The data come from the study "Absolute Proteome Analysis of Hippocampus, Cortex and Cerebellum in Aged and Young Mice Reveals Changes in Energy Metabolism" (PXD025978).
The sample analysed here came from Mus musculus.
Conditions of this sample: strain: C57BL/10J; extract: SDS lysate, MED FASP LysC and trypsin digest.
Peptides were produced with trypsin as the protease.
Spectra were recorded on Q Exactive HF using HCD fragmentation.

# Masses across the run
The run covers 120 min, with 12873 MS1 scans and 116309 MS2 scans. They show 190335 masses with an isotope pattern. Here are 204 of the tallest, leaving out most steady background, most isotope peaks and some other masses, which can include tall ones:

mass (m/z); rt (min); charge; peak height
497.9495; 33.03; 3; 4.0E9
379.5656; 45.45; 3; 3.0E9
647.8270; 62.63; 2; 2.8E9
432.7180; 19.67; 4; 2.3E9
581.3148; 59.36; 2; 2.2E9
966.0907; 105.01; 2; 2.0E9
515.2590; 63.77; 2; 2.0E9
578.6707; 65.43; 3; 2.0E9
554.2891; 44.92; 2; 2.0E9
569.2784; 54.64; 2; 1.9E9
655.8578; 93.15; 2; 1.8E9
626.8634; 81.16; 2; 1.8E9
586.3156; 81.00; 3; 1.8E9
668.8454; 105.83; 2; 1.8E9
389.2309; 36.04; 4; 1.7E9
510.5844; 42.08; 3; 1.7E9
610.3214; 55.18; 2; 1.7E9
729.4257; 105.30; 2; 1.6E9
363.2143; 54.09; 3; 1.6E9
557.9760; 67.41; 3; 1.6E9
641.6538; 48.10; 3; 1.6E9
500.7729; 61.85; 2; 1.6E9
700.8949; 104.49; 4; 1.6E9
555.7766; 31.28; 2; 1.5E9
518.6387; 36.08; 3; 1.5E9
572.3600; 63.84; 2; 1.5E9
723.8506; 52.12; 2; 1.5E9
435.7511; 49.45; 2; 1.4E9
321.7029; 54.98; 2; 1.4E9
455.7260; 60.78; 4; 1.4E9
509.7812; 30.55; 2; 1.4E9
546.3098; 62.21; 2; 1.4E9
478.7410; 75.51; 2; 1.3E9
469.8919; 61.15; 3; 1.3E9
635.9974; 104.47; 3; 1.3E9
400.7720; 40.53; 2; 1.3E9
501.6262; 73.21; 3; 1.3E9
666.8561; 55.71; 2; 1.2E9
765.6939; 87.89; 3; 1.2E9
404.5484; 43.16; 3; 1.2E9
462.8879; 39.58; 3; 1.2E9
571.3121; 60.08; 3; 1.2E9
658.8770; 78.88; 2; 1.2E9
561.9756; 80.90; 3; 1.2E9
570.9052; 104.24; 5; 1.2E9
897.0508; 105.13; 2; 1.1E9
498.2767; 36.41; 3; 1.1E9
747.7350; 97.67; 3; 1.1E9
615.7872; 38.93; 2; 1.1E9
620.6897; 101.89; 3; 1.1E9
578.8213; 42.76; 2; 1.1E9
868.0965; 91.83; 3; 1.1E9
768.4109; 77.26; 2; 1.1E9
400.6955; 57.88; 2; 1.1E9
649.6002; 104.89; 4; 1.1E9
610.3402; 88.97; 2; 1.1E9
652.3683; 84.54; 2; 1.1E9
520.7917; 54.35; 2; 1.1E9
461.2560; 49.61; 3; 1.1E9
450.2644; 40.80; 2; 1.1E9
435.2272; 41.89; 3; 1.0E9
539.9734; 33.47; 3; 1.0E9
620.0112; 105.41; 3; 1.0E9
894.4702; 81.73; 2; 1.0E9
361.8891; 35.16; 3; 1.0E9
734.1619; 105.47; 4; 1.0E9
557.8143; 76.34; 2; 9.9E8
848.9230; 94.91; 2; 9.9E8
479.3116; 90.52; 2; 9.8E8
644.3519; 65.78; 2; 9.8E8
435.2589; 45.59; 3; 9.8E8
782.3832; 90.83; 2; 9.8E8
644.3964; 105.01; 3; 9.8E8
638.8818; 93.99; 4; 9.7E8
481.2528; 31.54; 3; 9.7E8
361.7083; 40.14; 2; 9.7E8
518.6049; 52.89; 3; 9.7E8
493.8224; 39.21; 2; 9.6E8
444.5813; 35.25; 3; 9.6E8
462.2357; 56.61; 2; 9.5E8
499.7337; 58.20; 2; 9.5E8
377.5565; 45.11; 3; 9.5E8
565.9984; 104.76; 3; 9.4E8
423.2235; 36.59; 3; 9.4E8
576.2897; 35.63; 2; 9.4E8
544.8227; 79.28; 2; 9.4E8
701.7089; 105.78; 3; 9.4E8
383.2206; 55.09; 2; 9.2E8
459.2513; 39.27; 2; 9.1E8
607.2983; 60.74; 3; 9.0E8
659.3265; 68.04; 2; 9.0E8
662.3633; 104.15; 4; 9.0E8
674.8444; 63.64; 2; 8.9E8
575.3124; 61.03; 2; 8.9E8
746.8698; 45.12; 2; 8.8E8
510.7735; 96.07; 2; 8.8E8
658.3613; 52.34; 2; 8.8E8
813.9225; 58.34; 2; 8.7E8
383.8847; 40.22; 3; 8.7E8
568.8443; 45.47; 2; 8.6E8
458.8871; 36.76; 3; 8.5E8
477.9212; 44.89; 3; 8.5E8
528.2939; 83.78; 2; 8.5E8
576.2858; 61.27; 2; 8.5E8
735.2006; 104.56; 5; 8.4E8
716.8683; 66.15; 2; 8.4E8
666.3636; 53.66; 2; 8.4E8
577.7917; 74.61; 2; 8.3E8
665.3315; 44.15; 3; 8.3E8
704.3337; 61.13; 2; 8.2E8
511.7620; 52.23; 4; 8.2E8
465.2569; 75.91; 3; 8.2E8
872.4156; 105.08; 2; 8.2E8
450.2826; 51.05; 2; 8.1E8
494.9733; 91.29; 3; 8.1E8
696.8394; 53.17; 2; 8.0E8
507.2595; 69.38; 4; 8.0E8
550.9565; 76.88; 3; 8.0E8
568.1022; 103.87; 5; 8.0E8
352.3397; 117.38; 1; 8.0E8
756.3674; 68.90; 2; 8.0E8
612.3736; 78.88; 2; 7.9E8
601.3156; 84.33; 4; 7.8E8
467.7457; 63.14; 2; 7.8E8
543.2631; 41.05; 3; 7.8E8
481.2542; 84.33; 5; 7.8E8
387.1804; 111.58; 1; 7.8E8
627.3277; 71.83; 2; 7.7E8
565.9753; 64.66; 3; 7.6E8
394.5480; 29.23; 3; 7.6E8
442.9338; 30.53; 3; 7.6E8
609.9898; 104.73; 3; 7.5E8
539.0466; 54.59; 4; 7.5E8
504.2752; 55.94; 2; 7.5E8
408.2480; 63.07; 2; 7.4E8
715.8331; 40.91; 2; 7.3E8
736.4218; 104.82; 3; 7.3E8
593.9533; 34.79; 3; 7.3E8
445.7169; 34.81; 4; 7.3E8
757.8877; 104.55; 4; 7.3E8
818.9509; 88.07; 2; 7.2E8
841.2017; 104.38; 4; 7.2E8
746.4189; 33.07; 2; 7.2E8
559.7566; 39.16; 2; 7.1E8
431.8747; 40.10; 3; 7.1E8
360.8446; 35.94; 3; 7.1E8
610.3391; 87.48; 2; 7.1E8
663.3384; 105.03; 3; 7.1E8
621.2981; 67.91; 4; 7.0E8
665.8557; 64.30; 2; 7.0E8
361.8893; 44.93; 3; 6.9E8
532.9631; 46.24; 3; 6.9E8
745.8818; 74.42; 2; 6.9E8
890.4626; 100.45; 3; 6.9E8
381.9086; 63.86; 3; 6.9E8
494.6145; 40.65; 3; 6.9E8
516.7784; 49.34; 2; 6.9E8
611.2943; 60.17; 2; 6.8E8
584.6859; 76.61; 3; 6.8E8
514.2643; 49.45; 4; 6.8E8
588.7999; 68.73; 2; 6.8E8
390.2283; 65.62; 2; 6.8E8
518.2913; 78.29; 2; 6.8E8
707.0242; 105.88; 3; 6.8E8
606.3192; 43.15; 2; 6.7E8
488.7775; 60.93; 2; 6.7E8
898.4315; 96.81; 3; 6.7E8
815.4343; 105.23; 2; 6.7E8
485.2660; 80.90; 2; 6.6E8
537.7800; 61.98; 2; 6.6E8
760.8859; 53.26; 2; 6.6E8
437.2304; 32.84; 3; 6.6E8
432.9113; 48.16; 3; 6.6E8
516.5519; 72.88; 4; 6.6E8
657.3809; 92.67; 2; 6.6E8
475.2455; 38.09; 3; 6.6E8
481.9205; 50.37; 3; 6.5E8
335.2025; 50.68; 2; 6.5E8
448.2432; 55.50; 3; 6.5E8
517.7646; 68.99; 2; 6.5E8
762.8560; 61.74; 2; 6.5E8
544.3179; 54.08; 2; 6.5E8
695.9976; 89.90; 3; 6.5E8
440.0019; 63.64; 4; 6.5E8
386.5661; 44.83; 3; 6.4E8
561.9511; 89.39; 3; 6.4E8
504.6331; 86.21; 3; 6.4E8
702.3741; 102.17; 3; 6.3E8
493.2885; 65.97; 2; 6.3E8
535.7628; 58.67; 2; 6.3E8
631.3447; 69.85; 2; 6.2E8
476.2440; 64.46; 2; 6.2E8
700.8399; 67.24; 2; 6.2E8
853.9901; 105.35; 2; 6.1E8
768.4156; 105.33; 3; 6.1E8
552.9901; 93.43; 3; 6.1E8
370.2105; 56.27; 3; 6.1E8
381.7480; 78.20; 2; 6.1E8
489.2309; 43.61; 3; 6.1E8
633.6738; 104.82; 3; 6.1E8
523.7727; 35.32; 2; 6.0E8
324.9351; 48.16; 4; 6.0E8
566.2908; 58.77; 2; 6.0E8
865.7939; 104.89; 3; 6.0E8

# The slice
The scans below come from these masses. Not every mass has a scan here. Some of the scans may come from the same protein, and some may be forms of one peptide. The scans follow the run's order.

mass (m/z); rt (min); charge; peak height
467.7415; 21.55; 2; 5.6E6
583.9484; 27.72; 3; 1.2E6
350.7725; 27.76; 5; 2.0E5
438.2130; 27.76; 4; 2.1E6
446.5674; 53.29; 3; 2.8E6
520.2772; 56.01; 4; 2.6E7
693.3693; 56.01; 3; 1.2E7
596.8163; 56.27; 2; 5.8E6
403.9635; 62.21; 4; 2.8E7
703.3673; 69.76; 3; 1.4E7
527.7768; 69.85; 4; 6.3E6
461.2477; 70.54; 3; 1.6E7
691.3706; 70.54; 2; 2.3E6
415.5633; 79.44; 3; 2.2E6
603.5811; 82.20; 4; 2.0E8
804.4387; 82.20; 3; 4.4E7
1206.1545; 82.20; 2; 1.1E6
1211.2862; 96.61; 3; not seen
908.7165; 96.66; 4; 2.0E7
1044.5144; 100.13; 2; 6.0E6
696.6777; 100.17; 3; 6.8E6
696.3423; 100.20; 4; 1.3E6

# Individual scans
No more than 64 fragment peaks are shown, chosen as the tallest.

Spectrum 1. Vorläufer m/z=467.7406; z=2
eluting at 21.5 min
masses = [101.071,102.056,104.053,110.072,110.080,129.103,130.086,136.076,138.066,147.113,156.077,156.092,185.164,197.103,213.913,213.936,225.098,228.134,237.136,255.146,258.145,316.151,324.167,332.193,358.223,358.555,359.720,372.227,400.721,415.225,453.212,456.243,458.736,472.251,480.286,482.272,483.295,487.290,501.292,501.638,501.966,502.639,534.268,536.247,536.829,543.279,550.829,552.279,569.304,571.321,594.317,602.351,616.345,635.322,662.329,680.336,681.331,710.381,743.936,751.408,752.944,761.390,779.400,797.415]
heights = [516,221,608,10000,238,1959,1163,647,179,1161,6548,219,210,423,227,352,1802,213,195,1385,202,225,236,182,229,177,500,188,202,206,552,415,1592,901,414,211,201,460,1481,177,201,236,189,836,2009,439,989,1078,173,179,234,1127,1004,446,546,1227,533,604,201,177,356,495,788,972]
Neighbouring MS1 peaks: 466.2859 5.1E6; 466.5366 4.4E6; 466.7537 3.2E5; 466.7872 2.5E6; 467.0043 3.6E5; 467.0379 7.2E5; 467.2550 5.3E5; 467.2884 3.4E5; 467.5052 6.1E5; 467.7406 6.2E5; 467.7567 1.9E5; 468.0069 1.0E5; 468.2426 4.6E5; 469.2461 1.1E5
Explained peaks: {"156.077": "y1 +H", "255.146": "y2 +V", "482.272": "y4 +VQ", "710.381": "y6 +VE", "797.415": "y7 +S", "225.098": "b2 +HS", "324.167": "b3 +V", "453.212": "b4 +E", "552.279": "b5 +V", "680.336": "b6 +Q", "779.400": "b7 +V", "138.066": "y1-H2O", "237.136": "y2-H2O", "534.268": "b5-H2O", "662.329": "b6-H2O", "761.390": "b7-H2O", "197.103": "a2", "751.408": "a7", "458.736": "p-H2O++", "228.134": "int VQ", "316.151": "int SVE", "456.243": "int VEVQ", "101.071": "immonium Q", "102.056": "immonium E", "110.072": "immonium H"}
Interpretation: HSVEVQVH
Assignment confidence: 99%
Protein: Cytosolic acyl coenzyme A thioester hydrolase (Acot7, Q91V12)

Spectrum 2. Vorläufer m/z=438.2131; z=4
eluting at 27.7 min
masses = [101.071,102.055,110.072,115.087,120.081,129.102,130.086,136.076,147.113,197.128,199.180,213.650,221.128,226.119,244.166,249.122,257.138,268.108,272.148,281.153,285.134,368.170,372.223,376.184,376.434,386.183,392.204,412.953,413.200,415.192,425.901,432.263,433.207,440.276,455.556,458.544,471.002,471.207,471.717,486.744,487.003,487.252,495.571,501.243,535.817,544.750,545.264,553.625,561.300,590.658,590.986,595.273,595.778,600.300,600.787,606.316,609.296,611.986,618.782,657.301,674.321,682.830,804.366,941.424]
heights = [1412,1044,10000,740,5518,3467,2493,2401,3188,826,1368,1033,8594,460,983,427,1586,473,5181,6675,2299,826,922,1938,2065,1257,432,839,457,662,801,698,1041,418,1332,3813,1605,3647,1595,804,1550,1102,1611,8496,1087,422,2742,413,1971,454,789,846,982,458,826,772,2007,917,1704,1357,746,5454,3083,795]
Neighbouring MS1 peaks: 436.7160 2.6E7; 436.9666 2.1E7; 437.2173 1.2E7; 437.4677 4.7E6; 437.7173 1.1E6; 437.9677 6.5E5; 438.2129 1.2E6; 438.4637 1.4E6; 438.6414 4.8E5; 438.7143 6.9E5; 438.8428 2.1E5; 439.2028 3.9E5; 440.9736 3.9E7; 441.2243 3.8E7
Explained peaks: {"147.113": "y1 +K", "561.300": "y4 +ERE", "281.153": "y4++", "545.264": "y9++", "609.296": "y10++ +Q", "682.830": "y11++ +F", "455.556": "y11+++", "501.243": "y12+++ +H", "376.184": "y12++++", "412.953": "y13++++ +F", "249.122": "b2 +TF", "386.183": "b3 +H", "595.273": "b10++", "129.102": "y1-H2O", "130.086": "y1-NH3", "272.148": "y4-H2O++", "600.787": "y10-NH3++", "674.321": "y11-NH3++", "368.170": "b3-H2O", "221.128": "a2", "257.138": "int FH-CO", "285.134": "int FH", "415.192": "int ERE", "101.071": "immonium Q", "102.055": "immonium E", "110.072": "immonium H", "120.081": "immonium F", "376.434": "y12++++ M+1", "413.200": "y13++++ M+1", "595.778": "b10++ M+1"}
Interpretation: TFHFQARDADEREK
Assignment confidence: 99%
Protein: Oxysterol-binding protein-related protein 9 (Osbpl9, A2A8Z1)

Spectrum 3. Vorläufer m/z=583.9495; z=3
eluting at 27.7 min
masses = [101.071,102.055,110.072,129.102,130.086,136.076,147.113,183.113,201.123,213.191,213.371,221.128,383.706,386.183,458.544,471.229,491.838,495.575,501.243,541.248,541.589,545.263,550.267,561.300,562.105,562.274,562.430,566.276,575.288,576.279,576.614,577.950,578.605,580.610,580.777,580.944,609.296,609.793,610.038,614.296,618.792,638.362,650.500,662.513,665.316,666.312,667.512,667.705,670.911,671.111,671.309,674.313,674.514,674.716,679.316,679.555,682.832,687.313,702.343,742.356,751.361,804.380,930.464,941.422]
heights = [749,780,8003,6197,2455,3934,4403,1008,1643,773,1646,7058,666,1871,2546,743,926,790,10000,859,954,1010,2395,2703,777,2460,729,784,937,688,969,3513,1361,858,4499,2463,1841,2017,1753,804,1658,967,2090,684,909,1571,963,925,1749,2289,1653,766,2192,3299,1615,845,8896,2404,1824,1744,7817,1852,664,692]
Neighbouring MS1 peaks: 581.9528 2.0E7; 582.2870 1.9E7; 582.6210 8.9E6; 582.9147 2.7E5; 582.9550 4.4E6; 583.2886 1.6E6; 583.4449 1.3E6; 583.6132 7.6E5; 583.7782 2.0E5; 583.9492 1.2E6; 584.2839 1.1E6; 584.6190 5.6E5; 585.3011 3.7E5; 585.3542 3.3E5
Same neutral mass as scan 2, at another charge and at about the same time. Shared peaks include scan 2's b3, y1, y4, y9++, y10++, y11++ and y12+++.
Explained peaks: {"147.113": "y1 +K", "561.300": "y4 +ERE", "545.263": "y9++", "609.296": "y10++ +Q", "682.832": "y11++ +F", "751.361": "y12++ +H", "501.243": "y12+++", "550.267": "y13+++ +F", "386.183": "b3 +TFH", "129.102": "y1-H2O", "130.086": "y1-NH3", "674.313": "y11-NH3++", "742.356": "y12-H2O++", "221.128": "a2", "577.950": "p-H2O+++", "471.229": "int QARD", "101.071": "immonium Q", "102.055": "immonium E", "110.072": "immonium H", "609.793": "y10++ M+1"}
Interpretation: TFHFQARDADEREK
Assignment confidence: 90%
Protein: Oxysterol-binding protein-related protein 9 (Osbpl9, A2A8Z1)

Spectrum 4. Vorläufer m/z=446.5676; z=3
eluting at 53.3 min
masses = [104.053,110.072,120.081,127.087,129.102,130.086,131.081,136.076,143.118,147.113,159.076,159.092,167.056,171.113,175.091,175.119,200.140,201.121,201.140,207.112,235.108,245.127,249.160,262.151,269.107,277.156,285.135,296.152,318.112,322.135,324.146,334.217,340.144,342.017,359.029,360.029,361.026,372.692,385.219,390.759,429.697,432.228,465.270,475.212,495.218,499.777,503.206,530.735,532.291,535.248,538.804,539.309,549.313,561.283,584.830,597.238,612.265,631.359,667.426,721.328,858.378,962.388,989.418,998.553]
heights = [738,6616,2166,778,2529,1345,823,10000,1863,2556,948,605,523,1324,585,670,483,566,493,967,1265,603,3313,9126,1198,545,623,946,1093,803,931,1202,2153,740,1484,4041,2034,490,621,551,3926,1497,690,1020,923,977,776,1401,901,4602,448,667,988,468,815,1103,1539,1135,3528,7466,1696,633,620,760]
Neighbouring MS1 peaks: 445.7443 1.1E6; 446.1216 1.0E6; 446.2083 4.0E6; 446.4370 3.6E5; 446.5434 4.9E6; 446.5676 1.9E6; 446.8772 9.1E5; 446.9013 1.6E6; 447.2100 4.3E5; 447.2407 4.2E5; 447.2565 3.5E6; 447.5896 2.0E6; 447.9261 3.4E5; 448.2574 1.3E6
Explained peaks: {"147.113": "y1 +K", "385.219": "y3 +HT", "532.291": "y4 +F", "631.359": "y5 +V", "465.270": "y8++ +ANI", "159.076": "b2 +TG", "322.135": "b3 +Y", "129.102": "y1-H2O", "130.086": "y1-NH3", "998.553": "y9-H2O", "499.777": "y9-H2O++", "131.081": "a2", "110.072": "immonium H", "120.081": "immonium F", "136.076": "immonium Y"}
Interpretation: TGYSANIVFHTK
Assignment confidence: 90%
Protein: Oxysterol-binding protein-related protein 9 (Osbpl9, A2A8Z1)

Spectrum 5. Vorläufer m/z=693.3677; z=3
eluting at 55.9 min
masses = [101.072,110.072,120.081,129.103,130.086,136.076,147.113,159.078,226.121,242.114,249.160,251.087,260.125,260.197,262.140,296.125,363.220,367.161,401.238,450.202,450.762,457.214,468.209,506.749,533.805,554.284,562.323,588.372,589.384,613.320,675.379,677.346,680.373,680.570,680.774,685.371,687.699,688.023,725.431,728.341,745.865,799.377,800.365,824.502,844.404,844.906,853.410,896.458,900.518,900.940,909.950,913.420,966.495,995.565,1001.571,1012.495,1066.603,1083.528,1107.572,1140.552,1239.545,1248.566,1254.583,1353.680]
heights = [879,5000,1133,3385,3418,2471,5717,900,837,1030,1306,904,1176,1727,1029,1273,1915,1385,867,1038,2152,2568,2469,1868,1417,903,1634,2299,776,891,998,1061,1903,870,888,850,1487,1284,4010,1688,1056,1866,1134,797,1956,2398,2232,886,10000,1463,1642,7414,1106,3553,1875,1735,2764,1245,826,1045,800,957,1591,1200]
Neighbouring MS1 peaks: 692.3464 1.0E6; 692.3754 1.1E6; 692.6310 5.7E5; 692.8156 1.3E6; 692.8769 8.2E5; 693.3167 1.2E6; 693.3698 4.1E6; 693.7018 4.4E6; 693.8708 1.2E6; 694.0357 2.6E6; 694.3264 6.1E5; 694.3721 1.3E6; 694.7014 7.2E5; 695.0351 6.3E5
Explained peaks: {"147.113": "y1 +K", "260.197": "y2 +L", "588.372": "y6", "725.431": "y7 +H", "363.220": "y7++", "824.502": "y8 +V", "995.565": "y10 +GN", "1066.603": "y11 +A", "533.805": "y11++", "401.238": "b3 +IMR", "613.320": "b5 +PD", "728.341": "b6 +D", "799.377": "b7 +A", "913.420": "b8 +N", "457.214": "b8++", "1012.495": "b9 +V", "506.749": "b9++", "1083.528": "b10 +A", "1140.552": "b11 +G", "1254.583": "b12 +N", "745.865": "b14++ +VH", "853.410": "b17++ +GGT", "909.950": "b18++ +I", "966.495": "b19++ +L", "129.103": "y1-H2O", "130.086": "y1-NH3", "844.404": "b17-H2O++", "844.906": "b17-NH3++", "900.940": "b18-H2O++", "687.699": "p-NH3+++", "159.078": "int GT", "110.072": "immonium H"}
Interpretation: IMRPDDANVAGNVHGGTILK
Assignment confidence: 99%
Protein: Cytosolic acyl coenzyme A thioester hydrolase (Acot7, Q91V12)

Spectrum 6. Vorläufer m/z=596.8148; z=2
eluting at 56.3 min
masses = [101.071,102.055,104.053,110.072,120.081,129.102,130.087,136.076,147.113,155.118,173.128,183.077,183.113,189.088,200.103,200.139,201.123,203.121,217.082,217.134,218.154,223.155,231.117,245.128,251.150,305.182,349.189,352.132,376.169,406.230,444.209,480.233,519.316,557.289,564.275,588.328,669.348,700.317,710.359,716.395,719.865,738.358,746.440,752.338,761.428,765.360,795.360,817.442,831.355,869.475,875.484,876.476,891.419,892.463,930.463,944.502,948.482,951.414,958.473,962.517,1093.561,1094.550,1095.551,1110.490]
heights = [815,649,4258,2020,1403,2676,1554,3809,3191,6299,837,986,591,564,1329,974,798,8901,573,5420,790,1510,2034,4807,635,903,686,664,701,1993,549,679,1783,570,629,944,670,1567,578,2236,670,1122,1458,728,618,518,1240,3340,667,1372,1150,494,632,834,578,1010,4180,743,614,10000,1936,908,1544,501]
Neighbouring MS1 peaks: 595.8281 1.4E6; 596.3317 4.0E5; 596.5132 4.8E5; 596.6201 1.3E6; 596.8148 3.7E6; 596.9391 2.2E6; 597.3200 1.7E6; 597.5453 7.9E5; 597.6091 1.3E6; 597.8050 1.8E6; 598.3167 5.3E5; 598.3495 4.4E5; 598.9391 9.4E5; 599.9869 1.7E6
Explained peaks: {"147.113": "y1 +K", "305.182": "y3 +GT", "406.230": "y4 +T", "519.316": "y5 +L", "746.440": "y7 +NI", "875.484": "y8 +E", "962.517": "y9 +S", "1093.561": "y10 +M", "231.117": "b2 +VM", "129.102": "y1-H2O", "130.087": "y1-NH3", "944.502": "y9-H2O", "203.121": "a2", "444.209": "int SENI", "102.055": "immonium E", "104.053": "immonium M"}
Interpretation: VMSENILTGTK
Assignment confidence: 99%
Protein: Cytosolic acyl coenzyme A thioester hydrolase (Acot7, Q91V12)

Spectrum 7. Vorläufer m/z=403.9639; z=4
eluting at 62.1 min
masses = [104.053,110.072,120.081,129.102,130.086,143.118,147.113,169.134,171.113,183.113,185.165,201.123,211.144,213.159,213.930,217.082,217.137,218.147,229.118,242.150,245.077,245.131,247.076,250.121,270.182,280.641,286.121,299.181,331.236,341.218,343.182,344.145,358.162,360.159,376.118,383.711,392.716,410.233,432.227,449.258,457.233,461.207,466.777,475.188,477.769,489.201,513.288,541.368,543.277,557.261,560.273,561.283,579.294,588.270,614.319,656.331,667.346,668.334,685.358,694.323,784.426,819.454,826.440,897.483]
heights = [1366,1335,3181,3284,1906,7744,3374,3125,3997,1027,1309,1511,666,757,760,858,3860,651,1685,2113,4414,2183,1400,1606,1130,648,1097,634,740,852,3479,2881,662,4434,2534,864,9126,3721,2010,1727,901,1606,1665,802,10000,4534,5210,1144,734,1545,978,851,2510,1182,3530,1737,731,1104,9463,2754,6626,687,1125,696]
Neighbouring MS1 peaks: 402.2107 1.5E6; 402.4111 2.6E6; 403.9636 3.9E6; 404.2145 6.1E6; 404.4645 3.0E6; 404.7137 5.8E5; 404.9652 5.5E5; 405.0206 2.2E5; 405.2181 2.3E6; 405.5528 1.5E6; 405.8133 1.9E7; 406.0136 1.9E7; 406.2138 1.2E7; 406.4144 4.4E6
Explained peaks: {"147.113": "y1 +K", "250.121": "y2 +C", "543.277": "y4 +RH", "614.319": "y5 +A", "685.358": "y6 +A", "343.182": "y6++", "784.426": "y7 +V", "392.716": "y7++", "449.258": "y8++ +I", "477.769": "y9++ +G", "513.288": "y10++ +A", "245.131": "b2 +LM", "360.159": "b3 +D", "489.201": "b4 +E", "588.270": "b5 +V", "129.102": "y1-H2O", "130.086": "y1-NH3", "668.334": "y6-NH3", "217.137": "a2", "461.207": "a4", "560.273": "a5", "143.118": "int VA-CO", "171.113": "int VA", "185.165": "int IV-CO", "201.123": "int EV-CO", "213.159": "int IV", "217.082": "int DE-CO", "229.118": "int EV", "242.150": "int AGI", "245.077": "int DE", "247.076": "int MD", "270.182": "int GIV", "299.181": "int AAR", "341.218": "int VAGI", "344.145": "int DEV", "376.118": "int MDE", "475.188": "int MDEV", "104.053": "immonium M", "110.072": "immonium H"}
Interpretation: LMDEVAGIVAARHCK
Assignment confidence: 99%
Protein: Cytosolic acyl coenzyme A thioester hydrolase (Acot7, Q91V12)

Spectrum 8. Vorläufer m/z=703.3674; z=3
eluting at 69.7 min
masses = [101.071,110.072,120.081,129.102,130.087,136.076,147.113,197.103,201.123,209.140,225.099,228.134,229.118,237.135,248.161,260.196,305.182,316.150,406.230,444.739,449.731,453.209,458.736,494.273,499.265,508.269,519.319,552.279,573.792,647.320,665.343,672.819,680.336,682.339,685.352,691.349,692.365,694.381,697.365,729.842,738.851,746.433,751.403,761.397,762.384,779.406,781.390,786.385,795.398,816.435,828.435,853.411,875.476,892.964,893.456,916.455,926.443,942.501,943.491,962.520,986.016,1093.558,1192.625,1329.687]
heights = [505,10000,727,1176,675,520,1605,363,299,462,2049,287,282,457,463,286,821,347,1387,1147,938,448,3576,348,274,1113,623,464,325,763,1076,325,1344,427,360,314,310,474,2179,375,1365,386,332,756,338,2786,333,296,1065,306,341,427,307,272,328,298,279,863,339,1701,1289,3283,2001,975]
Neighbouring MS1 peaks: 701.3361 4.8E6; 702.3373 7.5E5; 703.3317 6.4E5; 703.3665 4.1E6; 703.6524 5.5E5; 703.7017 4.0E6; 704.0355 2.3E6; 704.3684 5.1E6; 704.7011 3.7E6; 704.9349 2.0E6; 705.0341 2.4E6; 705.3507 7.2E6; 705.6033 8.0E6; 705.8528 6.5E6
Compared with scan 6, the neutral mass is about 915.47 Da heavier. The peaks in common include scan 6's y1, y3, y4, y5, y8, y9 and y10.
Explained peaks: {"147.113": "y1 +K", "248.161": "y2 +T", "305.182": "y3 +G", "406.230": "y4 +T", "519.319": "y5 +L", "875.476": "y8 +ENI", "962.520": "y9 +S", "1093.558": "y10 +M", "1192.625": "y11 +V", "1329.687": "y12 +H", "665.343": "y12++", "892.964": "y16++", "942.501": "y17++ +V", "986.016": "y18++ +S", "225.099": "b2 +HS", "453.209": "b4 +VE", "552.279": "b5 +V", "680.336": "b6 +Q", "779.406": "b7 +V", "458.736": "b8++ +H", "508.269": "b9++ +V", "573.792": "b10++ +M", "738.851": "b13++ +SEN", "795.398": "b14++ +I", "129.102": "y1-H2O", "130.087": "y1-NH3", "761.397": "b7-H2O", "762.384": "b7-NH3", "449.731": "b8-H2O++", "499.265": "b9-H2O++", "672.819": "b12-H2O++", "729.842": "b13-H2O++", "786.385": "b14-H2O++", "893.456": "b16-H2O++", "197.103": "a2", "697.365": "p-H2O+++", "201.123": "int VE-CO", "209.140": "int VH-CO", "228.134": "int VQ", "229.118": "int VE", "237.135": "int VH", "316.150": "int SVE", "101.071": "immonium Q", "110.072": "immonium H"}
Interpretation: HSVEVQVHVMSENILTGTK
Assignment confidence: 99%
Protein: Cytosolic acyl coenzyme A thioester hydrolase (Acot7, Q91V12)

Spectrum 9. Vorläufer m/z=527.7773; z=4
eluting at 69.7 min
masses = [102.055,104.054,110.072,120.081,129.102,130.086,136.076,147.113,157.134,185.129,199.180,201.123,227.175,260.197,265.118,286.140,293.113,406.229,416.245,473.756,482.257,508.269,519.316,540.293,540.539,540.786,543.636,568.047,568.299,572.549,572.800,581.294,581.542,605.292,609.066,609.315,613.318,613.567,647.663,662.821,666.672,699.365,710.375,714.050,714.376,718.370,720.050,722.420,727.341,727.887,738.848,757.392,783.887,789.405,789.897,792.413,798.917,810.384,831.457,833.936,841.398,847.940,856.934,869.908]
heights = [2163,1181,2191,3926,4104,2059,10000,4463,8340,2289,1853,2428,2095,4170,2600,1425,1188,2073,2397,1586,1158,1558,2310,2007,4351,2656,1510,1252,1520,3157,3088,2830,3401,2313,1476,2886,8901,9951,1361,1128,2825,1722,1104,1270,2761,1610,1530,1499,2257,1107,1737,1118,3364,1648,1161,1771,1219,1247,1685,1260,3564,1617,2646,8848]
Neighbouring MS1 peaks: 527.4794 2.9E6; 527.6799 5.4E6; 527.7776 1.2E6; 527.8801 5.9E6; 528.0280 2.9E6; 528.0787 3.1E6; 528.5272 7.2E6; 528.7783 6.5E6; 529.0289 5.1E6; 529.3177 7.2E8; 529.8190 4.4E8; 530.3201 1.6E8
Same neutral mass as scan 8, at another charge and at about the same time. The peaks in common include that scan's b9++, b13++, y1, y4 and y5.
Explained peaks: {"147.113": "y1 +K", "406.229": "y4 +TGT", "519.316": "y5 +L", "508.269": "b9++", "738.848": "b13++", "129.102": "y1-H2O", "130.086": "y1-NH3", "102.055": "immonium E", "104.054": "immonium M", "110.072": "immonium H"}
Interpretation: HSVEVQVHVMSENILTGTK
Assignment confidence: 90%
Protein: Cytosolic acyl coenzyme A thioester hydrolase (Acot7, Q91V12)

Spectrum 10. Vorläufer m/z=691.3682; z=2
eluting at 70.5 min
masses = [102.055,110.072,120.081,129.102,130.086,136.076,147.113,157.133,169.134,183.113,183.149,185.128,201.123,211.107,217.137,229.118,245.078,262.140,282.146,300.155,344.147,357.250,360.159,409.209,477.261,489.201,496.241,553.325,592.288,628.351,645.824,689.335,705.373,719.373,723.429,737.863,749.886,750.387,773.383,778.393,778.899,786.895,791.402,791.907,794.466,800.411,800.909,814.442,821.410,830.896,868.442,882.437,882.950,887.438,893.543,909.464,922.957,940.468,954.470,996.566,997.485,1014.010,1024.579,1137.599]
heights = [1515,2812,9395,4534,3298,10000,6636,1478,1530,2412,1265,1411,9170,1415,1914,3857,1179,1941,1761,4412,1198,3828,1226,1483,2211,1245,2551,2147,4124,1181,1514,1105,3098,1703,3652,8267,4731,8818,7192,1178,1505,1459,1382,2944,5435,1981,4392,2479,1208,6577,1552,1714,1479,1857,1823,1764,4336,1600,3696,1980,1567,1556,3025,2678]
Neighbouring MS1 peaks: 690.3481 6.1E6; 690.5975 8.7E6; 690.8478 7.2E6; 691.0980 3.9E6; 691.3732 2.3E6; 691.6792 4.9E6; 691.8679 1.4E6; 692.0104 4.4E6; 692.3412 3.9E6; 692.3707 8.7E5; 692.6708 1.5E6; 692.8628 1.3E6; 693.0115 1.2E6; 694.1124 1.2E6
Compared with scan 7, the neutral mass is about 231.10 Da lighter. Recurring here: scan 7's b3 and b4. Shifted by that mass: that scan's y7 to 553.325 (y5 here).
Explained peaks: {"553.325": "y5", "723.429": "y7 +GI", "794.466": "y8 +A", "893.543": "y9 +V", "1137.599": "y11 +DE", "360.159": "b3 +LMD", "489.201": "b4 +E", "217.137": "a2", "102.055": "immonium E", "110.072": "immonium H"}
Interpretation: LMDEVAGIVAARH
Assignment confidence: 85%
Protein: Cytosolic acyl coenzyme A thioester hydrolase (Acot7, Q91V12)

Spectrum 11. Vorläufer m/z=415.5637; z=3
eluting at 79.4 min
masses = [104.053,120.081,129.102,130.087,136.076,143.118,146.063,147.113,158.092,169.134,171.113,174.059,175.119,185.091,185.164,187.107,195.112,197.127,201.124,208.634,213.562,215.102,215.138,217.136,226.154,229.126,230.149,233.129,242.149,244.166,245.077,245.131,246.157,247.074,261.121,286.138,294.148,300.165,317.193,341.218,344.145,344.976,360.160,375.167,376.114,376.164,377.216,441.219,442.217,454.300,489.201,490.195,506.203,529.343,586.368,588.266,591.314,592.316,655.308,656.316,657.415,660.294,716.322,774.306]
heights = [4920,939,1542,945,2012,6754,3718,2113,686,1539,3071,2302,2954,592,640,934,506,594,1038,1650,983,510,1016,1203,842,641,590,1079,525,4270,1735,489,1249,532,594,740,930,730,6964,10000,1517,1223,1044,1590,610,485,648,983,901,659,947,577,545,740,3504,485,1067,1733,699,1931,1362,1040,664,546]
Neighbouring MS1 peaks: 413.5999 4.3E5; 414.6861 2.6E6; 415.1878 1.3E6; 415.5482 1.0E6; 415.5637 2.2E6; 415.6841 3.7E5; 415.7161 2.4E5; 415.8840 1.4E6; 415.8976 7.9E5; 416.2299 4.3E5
Against scan 10, the neutral mass is about 137.05 Da lighter. Shared peaks include scan 10's b3 and b4. Moved by the same mass: that scan's y7 to 586.368 (y6 here), y8 to 657.415 (y7 here).
Explained peaks: {"175.119": "y1 +R", "246.157": "y2 +A", "317.193": "y3 +A", "208.634": "y4++ +V", "529.343": "y5 +I", "586.368": "y6 +G", "657.415": "y7 +A", "245.131": "b2 +LM", "360.160": "b3 +D", "489.201": "b4 +E", "588.266": "b5 +V", "716.322": "b7 +AG", "158.092": "y1-NH3", "229.126": "y2-NH3", "300.165": "y3-NH3", "217.136": "a2", "242.149": "int AGI", "344.145": "int DEV", "104.053": "immonium M"}
Interpretation: LMDEVAGIVAAR
Assignment confidence: 90%
Protein: Cytosolic acyl coenzyme A thioester hydrolase (Acot7, Q91V12)
Probably mixed in: GLDPYNMLPPK (3+, m/z 415.55): y1 147.113, b2 171.113, y2 244.166, b3 286.138, y3 341.218, y4 454.300, b6 660.294

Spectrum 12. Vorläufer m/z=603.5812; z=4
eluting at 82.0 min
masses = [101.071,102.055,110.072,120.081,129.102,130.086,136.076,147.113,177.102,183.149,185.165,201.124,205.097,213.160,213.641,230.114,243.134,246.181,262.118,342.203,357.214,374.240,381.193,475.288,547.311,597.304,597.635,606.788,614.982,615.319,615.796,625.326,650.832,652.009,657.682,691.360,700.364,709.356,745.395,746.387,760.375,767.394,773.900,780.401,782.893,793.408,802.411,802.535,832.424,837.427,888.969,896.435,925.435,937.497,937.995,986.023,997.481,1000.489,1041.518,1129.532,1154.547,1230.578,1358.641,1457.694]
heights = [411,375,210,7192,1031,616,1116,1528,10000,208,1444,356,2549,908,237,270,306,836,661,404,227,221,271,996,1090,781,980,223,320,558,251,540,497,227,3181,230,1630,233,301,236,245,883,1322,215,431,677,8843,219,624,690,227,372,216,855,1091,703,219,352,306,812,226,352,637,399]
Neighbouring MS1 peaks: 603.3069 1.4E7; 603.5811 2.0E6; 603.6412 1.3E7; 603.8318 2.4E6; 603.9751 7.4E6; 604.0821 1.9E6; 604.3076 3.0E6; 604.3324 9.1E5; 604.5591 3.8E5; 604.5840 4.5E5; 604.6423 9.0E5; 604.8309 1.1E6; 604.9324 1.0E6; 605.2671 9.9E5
Explained peaks: {"147.113": "y1 +K", "782.893": "y12++", "832.424": "y13++ +V", "888.969": "y14++ +I", "937.497": "y15++ +P", "625.326": "y15+++", "986.023": "y16++ +P", "657.682": "y16+++", "213.160": "b2 +VL", "342.203": "b3 +E", "129.102": "y1-H2O", "130.086": "y1-NH3", "185.165": "a2", "101.071": "immonium Q", "102.055": "immonium E", "136.076": "immonium Y", "937.995": "y15++ M+1"}
Interpretation: VLEVPPIVYLRQEQEEEGRK
Assignment confidence: 90%
Protein: Cytosolic acyl coenzyme A thioester hydrolase (Acot7, Q91V12)

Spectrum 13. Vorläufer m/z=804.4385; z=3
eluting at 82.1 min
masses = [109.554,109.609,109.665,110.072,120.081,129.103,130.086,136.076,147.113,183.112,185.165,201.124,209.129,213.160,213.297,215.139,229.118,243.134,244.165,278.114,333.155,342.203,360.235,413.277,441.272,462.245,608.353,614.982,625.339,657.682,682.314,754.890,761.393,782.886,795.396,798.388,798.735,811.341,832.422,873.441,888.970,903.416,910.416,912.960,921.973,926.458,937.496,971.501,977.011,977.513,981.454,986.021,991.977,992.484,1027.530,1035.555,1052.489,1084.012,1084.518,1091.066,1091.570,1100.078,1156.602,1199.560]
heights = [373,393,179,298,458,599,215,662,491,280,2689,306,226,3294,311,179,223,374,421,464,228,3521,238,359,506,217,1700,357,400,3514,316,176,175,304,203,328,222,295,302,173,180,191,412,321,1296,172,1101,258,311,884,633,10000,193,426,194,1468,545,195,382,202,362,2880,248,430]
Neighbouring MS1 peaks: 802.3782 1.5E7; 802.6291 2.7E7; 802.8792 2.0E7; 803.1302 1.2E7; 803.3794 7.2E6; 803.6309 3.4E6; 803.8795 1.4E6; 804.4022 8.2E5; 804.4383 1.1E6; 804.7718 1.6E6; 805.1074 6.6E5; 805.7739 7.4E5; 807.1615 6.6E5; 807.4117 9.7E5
The same neutral mass as scan 12, at another charge and at about the same time. Shared peaks include scan 12's b2, b3, y1, y12++, y13++, y14++, y15++ and y16++.
Explained peaks: {"147.113": "y1 +K", "360.235": "y3 +GR", "782.886": "y12++", "832.422": "y13++ +V", "888.970": "y14++ +I", "937.496": "y15++ +P", "986.021": "y16++ +P", "1035.555": "y17++ +V", "1100.078": "y18++ +E", "213.160": "b2 +VL", "342.203": "b3 +E", "441.272": "b4 +V", "129.103": "y1-H2O", "130.086": "y1-NH3", "977.011": "y16-H2O++", "977.513": "y16-NH3++", "1091.066": "y18-H2O++", "1091.570": "y18-NH3++", "185.165": "a2", "413.277": "a4", "201.124": "int EV-CO", "215.139": "int LE-CO", "229.118": "int EV", "243.134": "int LE", "136.076": "immonium Y"}
Interpretation: VLEVPPIVYLRQEQEEEGRK
Assignment confidence: 99%
Protein: Cytosolic acyl coenzyme A thioester hydrolase (Acot7, Q91V12)

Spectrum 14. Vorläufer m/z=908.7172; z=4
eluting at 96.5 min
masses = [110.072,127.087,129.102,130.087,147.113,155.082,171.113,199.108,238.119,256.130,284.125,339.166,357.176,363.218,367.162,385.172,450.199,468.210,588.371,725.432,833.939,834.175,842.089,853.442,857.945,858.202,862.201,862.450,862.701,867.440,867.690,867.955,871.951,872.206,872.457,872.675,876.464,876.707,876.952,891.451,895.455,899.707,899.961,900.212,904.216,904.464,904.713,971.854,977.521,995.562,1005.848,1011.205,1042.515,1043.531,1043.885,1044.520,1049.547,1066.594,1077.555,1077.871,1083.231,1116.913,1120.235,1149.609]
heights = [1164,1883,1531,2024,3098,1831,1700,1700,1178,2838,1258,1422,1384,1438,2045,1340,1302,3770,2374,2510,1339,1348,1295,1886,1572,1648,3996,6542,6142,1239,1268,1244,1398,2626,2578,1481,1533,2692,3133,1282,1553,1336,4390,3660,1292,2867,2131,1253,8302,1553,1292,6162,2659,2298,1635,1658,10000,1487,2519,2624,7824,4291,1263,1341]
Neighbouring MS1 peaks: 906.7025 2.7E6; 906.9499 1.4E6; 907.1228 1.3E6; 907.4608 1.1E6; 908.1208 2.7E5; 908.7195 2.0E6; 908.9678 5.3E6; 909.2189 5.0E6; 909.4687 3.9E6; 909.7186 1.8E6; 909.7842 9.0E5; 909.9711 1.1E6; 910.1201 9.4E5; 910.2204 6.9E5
Against scan 5, this peptide measures about 1553.76 Da heavier. The peaks in common include scan 5's y1, y6, y7, y7++, y10 and y11.
Explained peaks: {"147.113": "y1 +K", "588.371": "y6", "725.432": "y7 +H", "363.218": "y7++", "995.562": "y10 +GNV", "1066.594": "y11 +A", "977.521": "y28+++", "1011.205": "y29+++ +T", "1049.547": "y30+++ +D", "1083.231": "y31+++ +T", "1116.913": "y32+++ +T", "862.201": "y33++++ +P", "284.125": "b3 +[Acetyl]-SGP", "385.172": "b4 +T", "129.102": "y1-H2O", "130.087": "y1-NH3", "367.162": "b4-H2O", "468.210": "b5-H2O", "256.130": "a3", "357.176": "a4", "904.216": "p-H2O++++", "904.464": "p-NH3++++", "127.087": "int GP-CO", "155.082": "int GP", "171.113": "int VA", "199.108": "int PT", "110.072": "immonium H", "862.450": "y33++++ M+1", "862.701": "y33++++ M+2", "904.713": "p-NH3++++ M+1"}
Interpretation: [Acetyl]-SGPTTDTPAAIQICRIMRPDDANVAGNVHGGTILK
Assignment confidence: 90%
Protein: a variant or close relative of Cytosolic acyl coenzyme A thioester hydrolase (Acot7, Q91V12)

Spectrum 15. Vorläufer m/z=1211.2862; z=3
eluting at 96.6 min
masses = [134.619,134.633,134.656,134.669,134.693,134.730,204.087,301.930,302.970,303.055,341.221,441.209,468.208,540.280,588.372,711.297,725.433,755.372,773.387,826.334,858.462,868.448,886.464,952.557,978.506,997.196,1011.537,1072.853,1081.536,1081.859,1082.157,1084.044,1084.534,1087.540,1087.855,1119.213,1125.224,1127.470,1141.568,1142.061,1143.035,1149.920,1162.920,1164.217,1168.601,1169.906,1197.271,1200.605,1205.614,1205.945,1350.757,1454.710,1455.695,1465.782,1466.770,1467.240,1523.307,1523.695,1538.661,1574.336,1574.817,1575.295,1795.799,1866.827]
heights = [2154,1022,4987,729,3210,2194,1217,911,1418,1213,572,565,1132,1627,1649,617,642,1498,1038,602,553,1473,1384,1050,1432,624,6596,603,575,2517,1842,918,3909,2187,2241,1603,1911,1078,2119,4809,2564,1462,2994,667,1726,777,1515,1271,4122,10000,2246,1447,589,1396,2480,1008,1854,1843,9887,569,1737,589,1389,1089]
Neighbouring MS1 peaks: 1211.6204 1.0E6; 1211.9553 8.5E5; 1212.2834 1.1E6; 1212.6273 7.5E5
Explained peaks: {"588.372": "y6", "725.433": "y7 +H", "1350.757": "y14", "1465.782": "y15 +D", "1084.044": "b20++", "1141.568": "b21++ +D", "468.208": "b5-H2O", "1205.614": "p-NH3+++", "1142.061": "b21++ M+1", "1205.945": "p-NH3+++ M+1"}
Interpretation: [Acetyl]-SGPTTDTPAAIQICRIMRPDDANVAGNVHGGTILK
Assignment confidence: 60%
Protein: a variant or close relative of Cytosolic acyl coenzyme A thioester hydrolase (Acot7, Q91V12), if the peptide is right

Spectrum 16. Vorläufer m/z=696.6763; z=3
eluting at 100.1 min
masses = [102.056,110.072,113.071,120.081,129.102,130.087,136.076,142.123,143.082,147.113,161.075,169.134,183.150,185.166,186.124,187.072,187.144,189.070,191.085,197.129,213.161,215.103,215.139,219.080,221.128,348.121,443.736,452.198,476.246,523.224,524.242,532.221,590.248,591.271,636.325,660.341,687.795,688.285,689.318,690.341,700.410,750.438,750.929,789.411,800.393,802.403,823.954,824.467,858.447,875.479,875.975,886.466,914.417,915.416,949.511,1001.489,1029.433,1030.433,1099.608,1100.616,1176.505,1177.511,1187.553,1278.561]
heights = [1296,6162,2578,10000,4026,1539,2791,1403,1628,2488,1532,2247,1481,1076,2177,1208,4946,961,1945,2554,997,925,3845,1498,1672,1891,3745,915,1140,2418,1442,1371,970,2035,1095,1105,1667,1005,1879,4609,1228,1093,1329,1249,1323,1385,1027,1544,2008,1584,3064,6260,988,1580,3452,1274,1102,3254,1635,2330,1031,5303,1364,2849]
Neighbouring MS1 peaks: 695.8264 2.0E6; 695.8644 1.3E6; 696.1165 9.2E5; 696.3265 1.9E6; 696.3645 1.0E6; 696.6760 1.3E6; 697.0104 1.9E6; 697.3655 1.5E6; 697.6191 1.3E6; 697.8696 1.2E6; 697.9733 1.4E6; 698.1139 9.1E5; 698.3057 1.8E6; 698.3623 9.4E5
Explained peaks: {"147.113": "y1 +K", "476.246": "y4 +NSQ", "591.271": "y5 +D", "690.341": "y6 +V", "789.411": "y7 +V", "886.466": "y8 +P", "443.736": "y8++", "1001.489": "y9 +D", "1187.553": "y11 +DA", "219.080": "b2 +SM", "348.121": "b3 +E", "590.248": "b5 +IE", "689.318": "b6 +V", "802.403": "b7 +L", "129.102": "y1-H2O", "130.087": "y1-NH3", "191.085": "a2", "102.056": "immonium E"}
Interpretation: SMEIEVLVDADPVVDNSQK
Assignment confidence: 99%
Protein: Cytosolic acyl coenzyme A thioester hydrolase (Acot7, Q91V12)
Probably mixed in: ITFDDYIACCVK (2+, m/z 695.82): b2 215.139, y4 452.198, y6 636.325, y8 914.417, y9 1029.433, y10 1176.505

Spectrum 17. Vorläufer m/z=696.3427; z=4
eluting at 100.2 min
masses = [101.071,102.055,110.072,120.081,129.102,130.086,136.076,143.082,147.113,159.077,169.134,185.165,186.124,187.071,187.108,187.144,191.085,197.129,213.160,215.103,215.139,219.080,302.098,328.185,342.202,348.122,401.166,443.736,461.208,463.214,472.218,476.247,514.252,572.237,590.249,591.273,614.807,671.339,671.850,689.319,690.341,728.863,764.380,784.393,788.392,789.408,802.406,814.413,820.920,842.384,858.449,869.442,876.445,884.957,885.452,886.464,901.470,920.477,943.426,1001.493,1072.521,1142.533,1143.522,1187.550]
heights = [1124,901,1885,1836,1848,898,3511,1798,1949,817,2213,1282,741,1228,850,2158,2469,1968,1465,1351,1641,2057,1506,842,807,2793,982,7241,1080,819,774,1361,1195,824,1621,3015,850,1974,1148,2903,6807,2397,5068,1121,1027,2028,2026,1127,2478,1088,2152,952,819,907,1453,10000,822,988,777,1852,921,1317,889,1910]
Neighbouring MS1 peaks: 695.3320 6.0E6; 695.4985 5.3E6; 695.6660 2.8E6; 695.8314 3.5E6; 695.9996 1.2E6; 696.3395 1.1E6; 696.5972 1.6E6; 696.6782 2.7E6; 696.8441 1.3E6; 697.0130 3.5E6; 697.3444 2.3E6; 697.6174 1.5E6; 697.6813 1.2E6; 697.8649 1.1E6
Compared with scan 16, this peptide measures about 694.33 Da heavier. The peaks in common include scan 16's y4, y5, y6, y7, y8, y8++, y9 and y11.
Explained peaks: {"147.113": "y1 +K", "476.247": "y4 +NSQ", "591.273": "y5 +D", "690.341": "y6 +V", "789.408": "y7 +V", "886.464": "y8 +P", "443.736": "y8++", "1001.493": "y9 +D", "1072.521": "y10 +A", "1187.550": "y11 +D", "814.413": "y15++", "129.102": "y1-H2O", "130.086": "y1-NH3", "869.442": "y8-NH3", "302.098": "int DAD", "328.185": "int LVD", "342.202": "int IEV", "401.166": "int VDAD", "101.071": "immonium Q", "102.055": "immonium E", "120.081": "immonium F"}
Interpretation: TFTSNKSM[Oxidation]EIEVLVDADPVVDNSQK
Assignment confidence: 90%
Protein: Cytosolic acyl coenzyme A thioester hydrolase (Acot7, Q91V12)

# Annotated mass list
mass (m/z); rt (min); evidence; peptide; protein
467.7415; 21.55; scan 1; HSVEVQVH; Acot7
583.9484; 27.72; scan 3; TFHFQARDADEREK; Osbpl9
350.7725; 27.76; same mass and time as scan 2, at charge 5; TFHFQARDADEREK; Osbpl9
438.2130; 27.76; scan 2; TFHFQARDADEREK; Osbpl9
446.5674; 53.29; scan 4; TGYSANIVFHTK; Osbpl9
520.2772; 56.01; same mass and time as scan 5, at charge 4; IMRPDDANVAGNVHGGTILK; Acot7
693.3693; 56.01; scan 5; IMRPDDANVAGNVHGGTILK; Acot7
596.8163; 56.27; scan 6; VMSENILTGTK; Acot7
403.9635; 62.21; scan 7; LMDEVAGIVAARHCK; Acot7
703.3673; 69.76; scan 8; HSVEVQVHVMSENILTGTK; Acot7
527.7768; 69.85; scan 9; HSVEVQVHVMSENILTGTK; Acot7
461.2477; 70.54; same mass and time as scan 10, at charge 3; LMDEVAGIVAARH; Acot7
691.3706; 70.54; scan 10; LMDEVAGIVAARH; Acot7
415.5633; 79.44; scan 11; LMDEVAGIVAAR; Acot7
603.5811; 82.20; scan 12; VLEVPPIVYLRQEQEEEGRK; Acot7
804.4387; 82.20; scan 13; VLEVPPIVYLRQEQEEEGRK; Acot7
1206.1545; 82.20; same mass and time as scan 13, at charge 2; VLEVPPIVYLRQEQEEEGRK; Acot7
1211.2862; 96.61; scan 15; [Acetyl]-SGPTTDTPAAIQICRIMRPDDANVAGNVHGGTILK (uncertain); a variant or close relative of Acot7, if the peptide is right
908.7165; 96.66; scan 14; [Acetyl]-SGPTTDTPAAIQICRIMRPDDANVAGNVHGGTILK; a variant or close relative of Acot7
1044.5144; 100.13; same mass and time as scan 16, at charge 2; SMEIEVLVDADPVVDNSQK; Acot7
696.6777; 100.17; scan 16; SMEIEVLVDADPVVDNSQK; Acot7
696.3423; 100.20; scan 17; TFTSNKSM[Oxidation]EIEVLVDADPVVDNSQK; Acot7

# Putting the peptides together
- Scans 1, 5, 6, 7, 8, 9, 10, 11, 12, 13, 14, 16 and 17: 11 peptides of Cytosolic acyl coenzyme A thioester hydrolase (Acot7, Q91V12) or of its close relatives. Scan 15 may belong here too.
- Scans 2, 3 and 4: 2 peptides of Oxysterol-binding protein-related protein 9 (Osbpl9, A2A8Z1). These scans cover residues 76-89 and 584-595 of its 736 residues.